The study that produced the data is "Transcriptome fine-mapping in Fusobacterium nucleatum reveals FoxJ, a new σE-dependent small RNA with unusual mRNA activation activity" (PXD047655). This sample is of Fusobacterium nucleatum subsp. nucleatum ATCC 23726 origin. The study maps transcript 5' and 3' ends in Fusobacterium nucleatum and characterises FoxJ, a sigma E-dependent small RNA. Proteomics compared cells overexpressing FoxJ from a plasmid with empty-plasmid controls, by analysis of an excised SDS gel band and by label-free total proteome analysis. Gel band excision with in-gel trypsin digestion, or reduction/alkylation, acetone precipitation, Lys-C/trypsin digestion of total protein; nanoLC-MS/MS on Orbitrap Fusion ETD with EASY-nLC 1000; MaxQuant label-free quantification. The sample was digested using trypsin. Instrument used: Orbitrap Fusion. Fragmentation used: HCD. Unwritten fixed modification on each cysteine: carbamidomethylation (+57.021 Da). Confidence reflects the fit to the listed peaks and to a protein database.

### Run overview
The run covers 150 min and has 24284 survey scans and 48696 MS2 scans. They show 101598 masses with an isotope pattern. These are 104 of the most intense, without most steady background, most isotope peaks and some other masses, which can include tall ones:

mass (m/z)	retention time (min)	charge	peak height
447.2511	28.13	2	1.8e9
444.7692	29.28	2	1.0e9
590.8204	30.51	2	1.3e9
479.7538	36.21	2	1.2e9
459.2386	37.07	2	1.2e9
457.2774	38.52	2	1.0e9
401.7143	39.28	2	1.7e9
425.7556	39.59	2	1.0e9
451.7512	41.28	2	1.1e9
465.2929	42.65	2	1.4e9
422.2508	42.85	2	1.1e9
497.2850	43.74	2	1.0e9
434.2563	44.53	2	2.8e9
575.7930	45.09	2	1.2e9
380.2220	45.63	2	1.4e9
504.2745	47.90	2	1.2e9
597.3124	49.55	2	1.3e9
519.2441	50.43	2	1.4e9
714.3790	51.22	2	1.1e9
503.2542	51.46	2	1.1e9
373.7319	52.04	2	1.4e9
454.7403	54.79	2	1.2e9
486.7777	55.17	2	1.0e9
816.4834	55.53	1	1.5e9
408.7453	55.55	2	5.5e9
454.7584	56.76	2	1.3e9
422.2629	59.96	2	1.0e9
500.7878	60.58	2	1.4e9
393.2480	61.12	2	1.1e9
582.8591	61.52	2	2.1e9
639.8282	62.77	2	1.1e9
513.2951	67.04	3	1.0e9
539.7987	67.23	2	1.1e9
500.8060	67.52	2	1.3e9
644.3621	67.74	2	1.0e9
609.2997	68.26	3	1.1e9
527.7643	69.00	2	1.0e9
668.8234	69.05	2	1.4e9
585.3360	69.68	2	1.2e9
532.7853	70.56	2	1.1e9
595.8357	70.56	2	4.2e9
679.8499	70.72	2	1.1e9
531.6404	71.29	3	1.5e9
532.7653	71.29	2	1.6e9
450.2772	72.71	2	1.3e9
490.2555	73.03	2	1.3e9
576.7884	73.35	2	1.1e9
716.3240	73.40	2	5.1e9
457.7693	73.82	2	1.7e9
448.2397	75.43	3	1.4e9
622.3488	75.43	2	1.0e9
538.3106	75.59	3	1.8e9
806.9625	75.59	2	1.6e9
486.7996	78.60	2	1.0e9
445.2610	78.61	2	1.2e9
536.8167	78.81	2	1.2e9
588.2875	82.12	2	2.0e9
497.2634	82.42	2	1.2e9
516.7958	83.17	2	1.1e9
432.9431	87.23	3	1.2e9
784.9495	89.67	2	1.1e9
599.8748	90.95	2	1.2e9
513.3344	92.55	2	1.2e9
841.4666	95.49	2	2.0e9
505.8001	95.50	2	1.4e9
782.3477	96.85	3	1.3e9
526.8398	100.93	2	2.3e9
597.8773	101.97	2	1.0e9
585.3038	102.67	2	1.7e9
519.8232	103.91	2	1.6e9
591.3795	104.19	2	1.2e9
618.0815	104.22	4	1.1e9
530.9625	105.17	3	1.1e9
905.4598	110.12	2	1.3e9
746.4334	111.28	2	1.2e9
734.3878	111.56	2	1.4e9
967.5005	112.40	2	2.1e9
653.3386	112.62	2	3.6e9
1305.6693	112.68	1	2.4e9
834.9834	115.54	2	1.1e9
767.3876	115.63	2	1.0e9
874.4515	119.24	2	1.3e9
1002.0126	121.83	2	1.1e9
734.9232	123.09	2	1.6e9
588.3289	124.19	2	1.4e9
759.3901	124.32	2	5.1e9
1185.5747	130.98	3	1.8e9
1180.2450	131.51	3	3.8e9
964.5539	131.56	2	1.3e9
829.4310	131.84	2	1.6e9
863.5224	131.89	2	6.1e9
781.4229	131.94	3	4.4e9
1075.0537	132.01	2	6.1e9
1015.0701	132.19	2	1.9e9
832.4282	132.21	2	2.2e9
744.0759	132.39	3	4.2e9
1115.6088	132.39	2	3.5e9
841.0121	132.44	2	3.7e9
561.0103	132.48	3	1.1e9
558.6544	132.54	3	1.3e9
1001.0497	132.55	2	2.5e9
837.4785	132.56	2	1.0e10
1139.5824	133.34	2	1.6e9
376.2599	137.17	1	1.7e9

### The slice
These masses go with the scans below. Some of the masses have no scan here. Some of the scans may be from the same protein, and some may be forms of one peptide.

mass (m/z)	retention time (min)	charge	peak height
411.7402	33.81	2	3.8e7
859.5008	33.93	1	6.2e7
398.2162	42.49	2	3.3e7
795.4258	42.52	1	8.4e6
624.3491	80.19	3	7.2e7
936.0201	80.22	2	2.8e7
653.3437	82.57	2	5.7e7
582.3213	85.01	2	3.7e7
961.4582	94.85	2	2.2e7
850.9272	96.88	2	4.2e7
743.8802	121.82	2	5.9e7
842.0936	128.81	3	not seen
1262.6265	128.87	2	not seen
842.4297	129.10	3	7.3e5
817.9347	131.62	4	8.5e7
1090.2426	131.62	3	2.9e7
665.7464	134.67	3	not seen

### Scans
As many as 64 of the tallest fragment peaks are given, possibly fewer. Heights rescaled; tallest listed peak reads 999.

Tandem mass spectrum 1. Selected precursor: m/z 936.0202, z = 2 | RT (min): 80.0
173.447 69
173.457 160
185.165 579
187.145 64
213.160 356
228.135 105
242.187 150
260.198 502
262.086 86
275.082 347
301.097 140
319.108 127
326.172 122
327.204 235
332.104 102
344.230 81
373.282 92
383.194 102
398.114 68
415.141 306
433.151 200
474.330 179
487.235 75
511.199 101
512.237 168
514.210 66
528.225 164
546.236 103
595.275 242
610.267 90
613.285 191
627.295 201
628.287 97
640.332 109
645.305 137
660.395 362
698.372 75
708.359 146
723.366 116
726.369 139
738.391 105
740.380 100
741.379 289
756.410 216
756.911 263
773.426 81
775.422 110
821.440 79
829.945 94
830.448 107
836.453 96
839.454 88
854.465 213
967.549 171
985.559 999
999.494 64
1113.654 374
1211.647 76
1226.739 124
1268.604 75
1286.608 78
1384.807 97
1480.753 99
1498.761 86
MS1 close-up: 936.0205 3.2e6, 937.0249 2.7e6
Hits: {"VINCGTIKPLDGETILK": "99%"}
Protein: Transketolase, pyridine binding domain protein (tkt2, D5RFZ1)
Peak annotations:
a_2+	185.165
b_2+	213.160
internal IN	228.135
y_2-H2O+	242.187
y_2+	260.198
internal NC	275.082
internal CGT-H2O	301.097
internal CGT	319.108
internal PLD	326.172
b_3+	327.204
internal NCG	332.104
y_3+	373.282
internal PLDG	383.194
internal NCGT	433.151
y_4+	474.330
b_4+	487.235
internal PLDGE	512.237
internal PLDGET	613.285
b_6-H2O+	627.295
b_6+	645.305
y_6+	660.395
b_7-H2O+	740.380
y_7+	775.422
y_15++	829.945
y_15++ M+1	830.448
y_9-H2O+	967.549
y_9+	985.559
y_10+	1113.654
b_11+	1211.647
y_11+	1226.739
y_13+	1384.807
b_14-H2O+	1480.753
b_14+	1498.761

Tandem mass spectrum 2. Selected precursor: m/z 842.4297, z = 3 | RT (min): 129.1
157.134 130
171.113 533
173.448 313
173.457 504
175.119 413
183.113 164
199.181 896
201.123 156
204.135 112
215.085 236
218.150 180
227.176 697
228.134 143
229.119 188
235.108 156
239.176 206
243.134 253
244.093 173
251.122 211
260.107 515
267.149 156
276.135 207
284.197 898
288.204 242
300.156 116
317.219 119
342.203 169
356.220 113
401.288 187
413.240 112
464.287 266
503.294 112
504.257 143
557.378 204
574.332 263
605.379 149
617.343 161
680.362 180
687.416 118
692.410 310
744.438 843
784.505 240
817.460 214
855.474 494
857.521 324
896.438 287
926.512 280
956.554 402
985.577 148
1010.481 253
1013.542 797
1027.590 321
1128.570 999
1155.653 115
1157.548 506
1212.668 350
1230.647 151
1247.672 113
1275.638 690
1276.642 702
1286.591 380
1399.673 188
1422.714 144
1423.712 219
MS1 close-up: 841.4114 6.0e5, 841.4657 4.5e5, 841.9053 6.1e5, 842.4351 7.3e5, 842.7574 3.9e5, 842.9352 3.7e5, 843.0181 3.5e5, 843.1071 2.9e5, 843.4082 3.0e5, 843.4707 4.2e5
Hits: {"LDVETVLDDNYDFQIGIANTLR selected as M+1": "85%", "anything else": "15%"}
Protein: Transketolase, pyridine binding domain protein (tkt2, D5RFZ1)
Peak annotations:
y_1+	175.119
a_2+	201.123
b_2+	229.119
y_2+	288.204
y_4+	503.294
y_5+	574.332
y_6+	687.416
y_7+	744.438
y_8+	857.521
y_9+	985.577
y_11-NH3+	1230.647
y_11+	1247.672

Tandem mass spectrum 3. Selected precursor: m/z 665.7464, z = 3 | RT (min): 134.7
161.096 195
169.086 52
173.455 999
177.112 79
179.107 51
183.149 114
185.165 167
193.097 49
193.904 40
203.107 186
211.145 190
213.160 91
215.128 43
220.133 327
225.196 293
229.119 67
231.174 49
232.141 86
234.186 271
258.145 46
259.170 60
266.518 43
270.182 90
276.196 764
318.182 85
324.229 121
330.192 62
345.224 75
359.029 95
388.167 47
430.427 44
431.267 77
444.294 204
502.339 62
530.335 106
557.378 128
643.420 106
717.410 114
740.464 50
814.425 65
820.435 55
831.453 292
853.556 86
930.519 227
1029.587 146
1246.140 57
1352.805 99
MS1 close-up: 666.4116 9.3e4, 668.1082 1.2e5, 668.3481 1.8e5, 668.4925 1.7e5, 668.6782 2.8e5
Hits: {"VLGLFIPLIVVNCIVLGR": "80%", "VLGIFIPLIVVNCIVLGR": "20%"}
Mass alone cannot separate the I and L versions.
Protein: Ion-translocating oxidoreductase complex subunit E (rnfE, D5RF77)
Peak annotations for the first candidate:
a_2+	185.165
b_2+	213.160
y_2+	232.141
b_3+	270.182
internal GLF	318.182
internal IPL	324.229
y_3+	345.224
internal NCI	388.167
internal LGLF	431.267
y_4+	444.294
a_5+	502.339
b_5+	530.335
y_5+	557.378
b_6+	643.420
y_6+	717.410
b_7+	740.464
y_7-NH3+	814.425
y_7+	831.453
b_8+	853.556
y_8+	930.519
y_9+	1029.587
y_12+	1352.805

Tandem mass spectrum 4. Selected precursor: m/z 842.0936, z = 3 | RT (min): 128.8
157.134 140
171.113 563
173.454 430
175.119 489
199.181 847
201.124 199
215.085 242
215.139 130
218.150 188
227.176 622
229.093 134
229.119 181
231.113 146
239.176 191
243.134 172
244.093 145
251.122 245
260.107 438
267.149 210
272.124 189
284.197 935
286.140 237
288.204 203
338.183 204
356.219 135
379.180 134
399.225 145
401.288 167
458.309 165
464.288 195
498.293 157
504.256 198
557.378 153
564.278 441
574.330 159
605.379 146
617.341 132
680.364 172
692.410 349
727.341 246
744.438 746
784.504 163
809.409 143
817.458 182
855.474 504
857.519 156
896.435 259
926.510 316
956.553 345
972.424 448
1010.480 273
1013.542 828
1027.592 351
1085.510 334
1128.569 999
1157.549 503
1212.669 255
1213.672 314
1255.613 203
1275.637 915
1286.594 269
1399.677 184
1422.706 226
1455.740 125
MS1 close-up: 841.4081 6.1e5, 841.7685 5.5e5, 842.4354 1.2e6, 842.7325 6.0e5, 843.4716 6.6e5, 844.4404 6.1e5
Hits: {"LDVETVLDDNYDFQIGIANTLR": "90%"}
Protein: Transketolase, pyridine binding domain protein (tkt2, D5RFZ1)
Peak annotations:
y_1+	175.119
a_2+	201.124
b_2+	229.119
y_2+	288.204
y_5+	574.330
y_7+	744.438
y_8+	857.519
Probable co-eluting peptide: GAMFFDSAYSFGIIR (2+), giving b_3+ 260.107, y_3+ 401.288, y_4+ 458.309, y_5+ 605.379, y_6+ 692.410, y_7+ 855.474, y_8+ 926.510, y_9+ 1013.542, y_10+ 1128.569, y_11+ 1275.637, y_12+ 1422.706

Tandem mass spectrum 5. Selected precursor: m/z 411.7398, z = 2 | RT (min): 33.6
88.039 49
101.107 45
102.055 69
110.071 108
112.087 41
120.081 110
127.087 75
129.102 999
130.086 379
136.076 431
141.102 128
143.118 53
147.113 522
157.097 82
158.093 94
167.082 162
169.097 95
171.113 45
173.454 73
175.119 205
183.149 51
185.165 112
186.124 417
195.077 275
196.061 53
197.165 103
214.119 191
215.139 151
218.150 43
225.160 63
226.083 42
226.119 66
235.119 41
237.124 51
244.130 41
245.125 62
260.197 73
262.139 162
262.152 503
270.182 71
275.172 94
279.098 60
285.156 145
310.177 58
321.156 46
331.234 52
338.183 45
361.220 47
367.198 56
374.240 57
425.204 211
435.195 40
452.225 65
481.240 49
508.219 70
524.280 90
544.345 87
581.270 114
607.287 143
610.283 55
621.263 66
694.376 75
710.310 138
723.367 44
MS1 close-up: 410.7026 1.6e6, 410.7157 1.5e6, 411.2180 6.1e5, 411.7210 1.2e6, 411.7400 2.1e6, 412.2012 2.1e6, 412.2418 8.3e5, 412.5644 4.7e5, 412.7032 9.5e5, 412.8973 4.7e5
Hits: {"KLGVYDK": "98%"}
Protein: Transketolase, pyridine binding domain protein (tkt2, D5RFZ1)
Peak annotations:
Imm-D	88.039
a_1+	101.107
y_1-H2O+	129.102
y_1-NH3+	130.086
Imm-Y	136.076
y_1+	147.113
b_2-NH3+	225.160
y_2-H2O+	244.130
y_2+	262.139
internal LGV	270.182
y_3+	425.204
y_4+	524.280
y_6+	694.376

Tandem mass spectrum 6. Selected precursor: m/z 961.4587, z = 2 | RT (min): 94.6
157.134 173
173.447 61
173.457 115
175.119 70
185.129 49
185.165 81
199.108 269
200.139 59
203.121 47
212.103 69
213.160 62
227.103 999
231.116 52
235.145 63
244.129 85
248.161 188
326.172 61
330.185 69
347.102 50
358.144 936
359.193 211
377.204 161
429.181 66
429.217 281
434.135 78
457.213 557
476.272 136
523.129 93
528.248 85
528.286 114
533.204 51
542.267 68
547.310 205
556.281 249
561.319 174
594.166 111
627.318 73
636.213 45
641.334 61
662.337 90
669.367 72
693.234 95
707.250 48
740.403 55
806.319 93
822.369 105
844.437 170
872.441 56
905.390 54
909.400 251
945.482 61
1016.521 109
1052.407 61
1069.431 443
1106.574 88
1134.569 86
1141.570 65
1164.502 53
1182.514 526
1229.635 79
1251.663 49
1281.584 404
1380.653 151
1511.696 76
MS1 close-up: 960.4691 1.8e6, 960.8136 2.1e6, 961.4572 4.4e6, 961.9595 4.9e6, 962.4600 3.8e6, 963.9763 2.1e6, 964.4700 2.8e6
Hits: {"AIPEMVVLCSCDAVETK": "99%"}
Protein: Transketolase, pyridine binding domain protein (tkt2, D5RFZ1)
Peak annotations:
a_2+	157.134
b_2+	185.129
y_2+	248.161
internal MVV	330.185
internal CDA	347.102
internal PEM	358.144
y_3-H2O+	359.193
y_3+	377.204
internal SCDA	434.135
internal PEMV	457.213
y_4+	476.272
internal CSCD	523.129
b_5+	542.267
y_5+	547.310
internal PEMVV	556.281
b_6+	641.334
y_6+	662.337
internal PEMVVL	669.367
b_7+	740.403
y_7+	822.369
y_8+	909.400
y_9-NH3+	1052.407
y_9+	1069.431
y_10-H2O+	1164.502
y_10+	1182.514
y_11+	1281.584
y_12+	1380.653
y_13+	1511.696

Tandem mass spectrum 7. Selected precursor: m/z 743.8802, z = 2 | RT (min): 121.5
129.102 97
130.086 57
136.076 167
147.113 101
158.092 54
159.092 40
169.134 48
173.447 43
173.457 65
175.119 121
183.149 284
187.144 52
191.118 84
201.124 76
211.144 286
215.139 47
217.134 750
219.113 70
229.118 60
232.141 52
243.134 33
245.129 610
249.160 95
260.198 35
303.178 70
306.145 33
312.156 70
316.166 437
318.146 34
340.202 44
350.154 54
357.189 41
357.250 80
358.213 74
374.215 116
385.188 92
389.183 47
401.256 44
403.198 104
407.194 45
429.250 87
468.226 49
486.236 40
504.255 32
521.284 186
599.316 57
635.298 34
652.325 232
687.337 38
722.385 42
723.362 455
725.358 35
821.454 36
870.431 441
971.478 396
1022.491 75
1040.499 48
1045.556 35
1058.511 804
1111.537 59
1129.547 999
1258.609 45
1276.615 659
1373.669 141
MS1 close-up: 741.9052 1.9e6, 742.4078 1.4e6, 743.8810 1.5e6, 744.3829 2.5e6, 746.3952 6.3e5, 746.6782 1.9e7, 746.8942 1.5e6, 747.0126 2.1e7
Hits: {"IPFASTFAMFAAGR": "99%"}
Protein: Transketolase, pyridine binding domain protein (tkt2, D5RFZ1)
Peak annotations:
y_1-NH3+	158.092
y_1+	175.119
a_2+	183.149
internal FA-CO	191.118
b_2+	211.144
internal PF-CO	217.134
internal FA	219.113
y_2+	232.141
internal PF	245.129
y_3+	303.178
internal FAS	306.145
internal PFA	316.166
b_3-H2O+	340.202
internal FAM	350.154
y_4-NH3+	357.189
b_3+	358.213
y_4+	374.215
a_4+	401.256
internal PFAS	403.198
internal FAST	407.194
b_4+	429.250
y_5-NH3+	504.255
y_5+	521.284
b_6-H2O+	599.316
y_6-NH3+	635.298
y_6+	652.325
y_13++	687.337
y_7+	723.362
y_8+	870.431
y_9+	971.478
y_10-H2O+	1040.499
y_10+	1058.511
y_11-H2O+	1111.537
y_11+	1129.547
y_12-H2O+	1258.609
y_12+	1276.615
y_13+	1373.669

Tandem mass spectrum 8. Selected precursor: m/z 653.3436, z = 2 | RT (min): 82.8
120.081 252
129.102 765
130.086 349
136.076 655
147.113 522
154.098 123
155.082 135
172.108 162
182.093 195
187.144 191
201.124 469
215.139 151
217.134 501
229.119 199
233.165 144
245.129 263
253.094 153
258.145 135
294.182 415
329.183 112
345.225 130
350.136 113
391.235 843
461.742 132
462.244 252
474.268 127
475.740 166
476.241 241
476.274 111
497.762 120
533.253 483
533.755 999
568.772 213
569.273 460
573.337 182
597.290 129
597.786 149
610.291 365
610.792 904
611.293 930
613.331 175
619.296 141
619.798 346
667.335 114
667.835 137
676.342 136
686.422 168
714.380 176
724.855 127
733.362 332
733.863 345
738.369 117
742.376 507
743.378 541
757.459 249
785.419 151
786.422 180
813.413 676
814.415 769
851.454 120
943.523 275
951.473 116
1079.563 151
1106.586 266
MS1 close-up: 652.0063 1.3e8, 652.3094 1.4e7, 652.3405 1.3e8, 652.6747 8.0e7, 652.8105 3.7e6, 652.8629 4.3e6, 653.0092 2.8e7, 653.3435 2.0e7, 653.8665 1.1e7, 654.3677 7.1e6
Hits: {"QAYGEALVELGR": "99%"}
Protein: Transketolase, pyridine binding domain protein (tkt2, D5RFZ1)
Peak annotations:
Imm-Y	136.076
a_2+	172.108
b_2-H2O+	182.093
y_3+	345.225
y_4+	474.268
y_5+	573.337
y_6+	686.422
y_7+	757.459
b_8-H2O+	814.415
y_9+	943.523
y_10+	1106.586
Probable co-eluting peptide: DIIRDEAHDATLNVPFK (3+), giving y_1+ 147.113, b_2+ 229.119, y_2+ 294.182, y_3+ 391.235, b_5+ 613.331, b_6+ 742.376, b_7+ 813.413

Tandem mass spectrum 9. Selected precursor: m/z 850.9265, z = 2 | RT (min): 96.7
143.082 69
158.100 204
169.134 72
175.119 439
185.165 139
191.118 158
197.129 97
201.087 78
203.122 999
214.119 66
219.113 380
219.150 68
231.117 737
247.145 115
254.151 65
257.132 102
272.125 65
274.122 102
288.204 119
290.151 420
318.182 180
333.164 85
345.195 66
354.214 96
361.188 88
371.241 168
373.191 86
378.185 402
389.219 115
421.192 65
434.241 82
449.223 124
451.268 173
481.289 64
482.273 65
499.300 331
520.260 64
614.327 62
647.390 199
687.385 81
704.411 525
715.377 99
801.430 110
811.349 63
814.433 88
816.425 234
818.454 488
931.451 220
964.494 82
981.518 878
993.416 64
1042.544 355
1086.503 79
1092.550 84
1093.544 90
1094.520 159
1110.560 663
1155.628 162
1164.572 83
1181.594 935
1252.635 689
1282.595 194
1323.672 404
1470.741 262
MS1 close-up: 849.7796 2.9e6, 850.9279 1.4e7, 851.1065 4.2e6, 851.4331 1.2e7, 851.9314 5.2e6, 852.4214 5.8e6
Hits: {"MVFAAAEYNGPVYLR": "99%"}
Protein: Transketolase, pyridine binding domain protein (tkt2, D5RFZ1)
Peak annotations:
internal AA	143.082
internal PV-CO	169.134
y_1+	175.119
internal FA-CO	191.118
internal PV	197.129
internal AE	201.087
a_2+	203.122
internal AAA	214.119
internal FA	219.113
internal VF-CO	219.150
b_2+	231.117
internal VF	247.145
internal GPV	254.151
internal AAE	272.125
y_2+	288.204
internal FAA	290.151
internal VFA	318.182
internal FAAA	361.188
b_3+	378.185
internal VFAA	389.219
y_3-NH3+	434.241
b_4+	449.223
y_3+	451.268
b_5+	520.260
y_5+	647.390
y_6-NH3+	687.385
y_6+	704.411
y_7-NH3+	801.430
y_7+	818.454
y_8-NH3+	964.494
y_8+	981.518
y_9-H2O+	1092.550
y_9-H2O+ M+1	1093.544
y_9+	1110.560
y_10-NH3+	1164.572
y_10+	1181.594
y_11+	1252.635
y_12+	1323.672
y_13+	1470.741
Probable co-eluting peptide: KLIDGETGIDLITSYDTTDQPVR (3+), giving y_3+ 371.241, y_4+ 499.300, y_5+ 614.327, y_6+ 715.377, b_8+ 814.433, y_7+ 816.425, y_8+ 931.451, b_10+ 1042.544, y_9+ 1094.520, b_11+ 1155.628, y_11+ 1282.595

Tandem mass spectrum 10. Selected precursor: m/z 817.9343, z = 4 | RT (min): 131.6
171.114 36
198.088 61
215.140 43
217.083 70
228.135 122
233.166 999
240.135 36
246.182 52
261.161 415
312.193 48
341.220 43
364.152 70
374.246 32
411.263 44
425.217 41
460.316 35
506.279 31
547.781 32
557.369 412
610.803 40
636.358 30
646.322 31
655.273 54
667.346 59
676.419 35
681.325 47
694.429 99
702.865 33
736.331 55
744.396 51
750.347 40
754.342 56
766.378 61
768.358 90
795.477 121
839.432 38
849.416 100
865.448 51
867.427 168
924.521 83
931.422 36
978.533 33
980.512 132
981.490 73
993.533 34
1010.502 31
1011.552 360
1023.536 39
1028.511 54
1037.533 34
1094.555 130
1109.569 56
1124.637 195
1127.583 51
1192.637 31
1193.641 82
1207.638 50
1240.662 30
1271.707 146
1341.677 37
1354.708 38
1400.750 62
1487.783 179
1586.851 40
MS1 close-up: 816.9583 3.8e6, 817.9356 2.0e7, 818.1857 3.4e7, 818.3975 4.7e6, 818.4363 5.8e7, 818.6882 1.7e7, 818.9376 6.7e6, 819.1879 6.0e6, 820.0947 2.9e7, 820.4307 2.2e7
Hits: {"FIITAEEHSVIGGLGSAVSEFLSETHPTLVK": "99%"}
Protein: Transketolase, pyridine binding domain protein (tkt2, D5RFZ1)
Peak annotations:
internal IG	171.114
internal IT	215.140
internal SE	217.083
internal IGG	228.135
a_2+	233.166
y_2+	246.182
b_2+	261.161
internal PTL	312.193
internal IGGL	341.220
internal SEF	364.152
b_3+	374.246
internal PTLV	411.263
y_4+	460.316
y_9++	506.279
y_5+	557.369
y_11++	636.358
y_6-H2O+	676.419
y_6+	694.429
y_13++	744.396
y_7+	795.477
y_8+	924.521
b_9-H2O+	1010.502
y_9+	1011.552
b_9+	1028.511
b_10-H2O+	1109.569
y_10+	1124.637
b_10+	1127.583
b_11+	1240.662
y_11+	1271.707
b_13+	1354.708
y_12+	1400.750
y_13+	1487.783
y_14+	1586.851

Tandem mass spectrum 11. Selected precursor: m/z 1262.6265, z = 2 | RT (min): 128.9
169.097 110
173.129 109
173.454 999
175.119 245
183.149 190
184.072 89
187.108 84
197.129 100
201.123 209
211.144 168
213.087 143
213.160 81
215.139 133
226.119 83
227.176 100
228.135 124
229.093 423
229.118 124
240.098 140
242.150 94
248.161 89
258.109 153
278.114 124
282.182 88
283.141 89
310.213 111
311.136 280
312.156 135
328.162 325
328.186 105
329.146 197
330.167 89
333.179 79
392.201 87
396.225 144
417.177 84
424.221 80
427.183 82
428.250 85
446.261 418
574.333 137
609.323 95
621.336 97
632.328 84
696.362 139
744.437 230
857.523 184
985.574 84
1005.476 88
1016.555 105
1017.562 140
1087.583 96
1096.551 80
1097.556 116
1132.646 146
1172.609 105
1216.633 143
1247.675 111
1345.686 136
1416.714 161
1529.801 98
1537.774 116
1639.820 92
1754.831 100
The same neutral mass as scan 4, in a different charge state and at about the same time. The peaks in common include that scan's b_2+, y_1+, y_5+, y_7+ and y_8+.
Hits: {"LDVETVLDDNYDFQIGIANTLR": "90%"}
Protein: Transketolase, pyridine binding domain protein (tkt2, D5RFZ1)
Peak annotations:
y_1+	175.119
a_2+	201.123
b_2+	229.118
b_3+	328.186
y_5+	574.333
y_7+	744.437
y_8+	857.523
y_9+	985.574
y_10+	1132.646
y_11+	1247.675
y_14+	1639.820
y_15+	1754.831

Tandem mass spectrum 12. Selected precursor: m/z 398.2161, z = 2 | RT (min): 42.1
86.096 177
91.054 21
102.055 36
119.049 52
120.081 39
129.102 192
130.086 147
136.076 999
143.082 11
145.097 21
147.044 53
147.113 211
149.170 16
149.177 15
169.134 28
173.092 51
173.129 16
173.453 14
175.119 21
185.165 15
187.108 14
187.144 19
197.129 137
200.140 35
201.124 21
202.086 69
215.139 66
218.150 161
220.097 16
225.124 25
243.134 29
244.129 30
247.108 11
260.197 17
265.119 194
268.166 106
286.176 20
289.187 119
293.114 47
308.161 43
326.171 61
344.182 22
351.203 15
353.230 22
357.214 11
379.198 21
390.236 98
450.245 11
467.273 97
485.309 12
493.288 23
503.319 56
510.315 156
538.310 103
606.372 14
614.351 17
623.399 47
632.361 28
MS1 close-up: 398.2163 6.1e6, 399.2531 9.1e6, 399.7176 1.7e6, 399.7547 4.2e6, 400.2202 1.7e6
Hits: {"YELTAAK": "99%"}
Protein: Transketolase, pyridine binding domain protein (tkt2, D5RFZ1)
Peak annotations:
Imm-L/I	86.096
Imm-E	102.055
y_1-H2O+	129.102
y_1-NH3+	130.086
Imm-Y	136.076
internal AA	143.082
internal TA-CO	145.097
y_1+	147.113
internal TA	173.092
y_4-NH3++	187.108
internal LT-CO	187.144
internal LT-H2O	197.129
y_2-H2O+	200.140
y_2-NH3+	201.124
internal LT	215.139
y_2+	218.150
internal EL-H2O	225.124
internal EL	243.134
internal TAA	244.129
a_2+	265.119
internal LTA-H2O	268.166
internal LTA	286.176
y_3+	289.187
b_2+	293.114
internal ELT-H2O	326.171
internal ELT	344.182
internal LTAA	357.214
y_4+	390.236
y_5-H2O+	485.309
y_5+	503.319
y_6-H2O+	614.351
y_6+	632.361

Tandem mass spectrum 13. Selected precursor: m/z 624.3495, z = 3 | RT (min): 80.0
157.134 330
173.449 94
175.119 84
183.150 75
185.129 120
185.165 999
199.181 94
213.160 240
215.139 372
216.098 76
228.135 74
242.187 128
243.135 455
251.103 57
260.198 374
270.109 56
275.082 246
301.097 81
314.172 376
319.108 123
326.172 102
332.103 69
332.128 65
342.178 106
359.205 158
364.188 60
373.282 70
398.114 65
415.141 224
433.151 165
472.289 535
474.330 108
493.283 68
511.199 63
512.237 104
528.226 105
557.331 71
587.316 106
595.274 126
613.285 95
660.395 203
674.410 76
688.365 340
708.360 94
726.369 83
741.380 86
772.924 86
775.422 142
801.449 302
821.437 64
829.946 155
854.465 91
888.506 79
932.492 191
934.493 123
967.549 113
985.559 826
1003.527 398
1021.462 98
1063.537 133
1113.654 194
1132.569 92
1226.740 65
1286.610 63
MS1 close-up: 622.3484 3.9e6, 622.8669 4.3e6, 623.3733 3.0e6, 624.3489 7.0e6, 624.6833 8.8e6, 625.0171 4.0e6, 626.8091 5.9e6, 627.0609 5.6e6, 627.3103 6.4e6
Same neutral mass as scan 1, in a different charge state and at about the same time. Recurring here: scan 1's y_3+, y_4+, y_6+, y_7+, y_9+, y_10+, y_11+ and y_15++.
Hits: {"VINCGTIKPLDGETILK": "99%"}
Protein: Transketolase, pyridine binding domain protein (tkt2, D5RFZ1)
Peak annotations:
a_2+	185.165
b_2+	213.160
y_2-H2O+	242.187
y_2+	260.198
internal CGT-H2O	301.097
internal CGT	319.108
internal PLD	326.172
internal NCG	332.103
y_3+	373.282
internal NCGT	433.151
y_4+	474.330
y_9++	493.283
internal PLDGE	512.237
y_10++	557.331
internal PLDGET	613.285
y_6+	660.395
y_14++	772.924
y_7+	775.422
y_15-NH3++	821.437
y_15++	829.946
y_8+	888.506
y_9-H2O+	967.549
y_9+	985.559
y_10+	1113.654
y_11+	1226.740
Probable co-eluting peptide: IEAMLTDLPSR (2+), giving y_1+ 175.119, b_2+ 243.135, b_3+ 314.172, y_3+ 359.205, y_4+ 472.289, y_5+ 587.316, y_6+ 688.365, y_7+ 801.449, y_8+ 932.492, y_9+ 1003.527, y_10+ 1132.569

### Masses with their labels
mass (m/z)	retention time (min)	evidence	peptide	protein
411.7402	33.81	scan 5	KLGVYDK	tkt2
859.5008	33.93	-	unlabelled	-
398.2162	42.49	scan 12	YELTAAK	tkt2
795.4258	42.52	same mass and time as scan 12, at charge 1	YELTAAK	tkt2
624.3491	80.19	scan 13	VINCGTIKPLDGETILK	tkt2
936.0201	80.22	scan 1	VINCGTIKPLDGETILK	tkt2
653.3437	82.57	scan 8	QAYGEALVELGR	tkt2
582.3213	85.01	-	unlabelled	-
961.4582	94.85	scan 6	AIPEMVVLCSCDAVETK	tkt2
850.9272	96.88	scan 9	MVFAAAEYNGPVYLR	tkt2
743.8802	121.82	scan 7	IPFASTFAMFAAGR	tkt2
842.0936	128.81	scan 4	LDVETVLDDNYDFQIGIANTLR	tkt2
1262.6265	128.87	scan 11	LDVETVLDDNYDFQIGIANTLR	tkt2
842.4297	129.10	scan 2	LDVETVLDDNYDFQIGIANTLR selected as M+1	tkt2
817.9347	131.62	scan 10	FIITAEEHSVIGGLGSAVSEFLSETHPTLVK	tkt2
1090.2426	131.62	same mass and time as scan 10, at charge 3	FIITAEEHSVIGGLGSAVSEFLSETHPTLVK	tkt2
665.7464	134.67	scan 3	VLGLFIPLIVVNCIVLGR (I or L uncertain)	rnfE

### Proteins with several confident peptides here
- Scans 1, 2, 4, 5, 6, 7, 8, 9, 10, 11, 12 and 13: 9 peptides of Transketolase, pyridine binding domain protein (tkt2, D5RFZ1). These scans cover residues 8-19, 71-84, 129-145, 147-161, 165-186, 219-235, 242-279 and 293-299 of its 309 residues.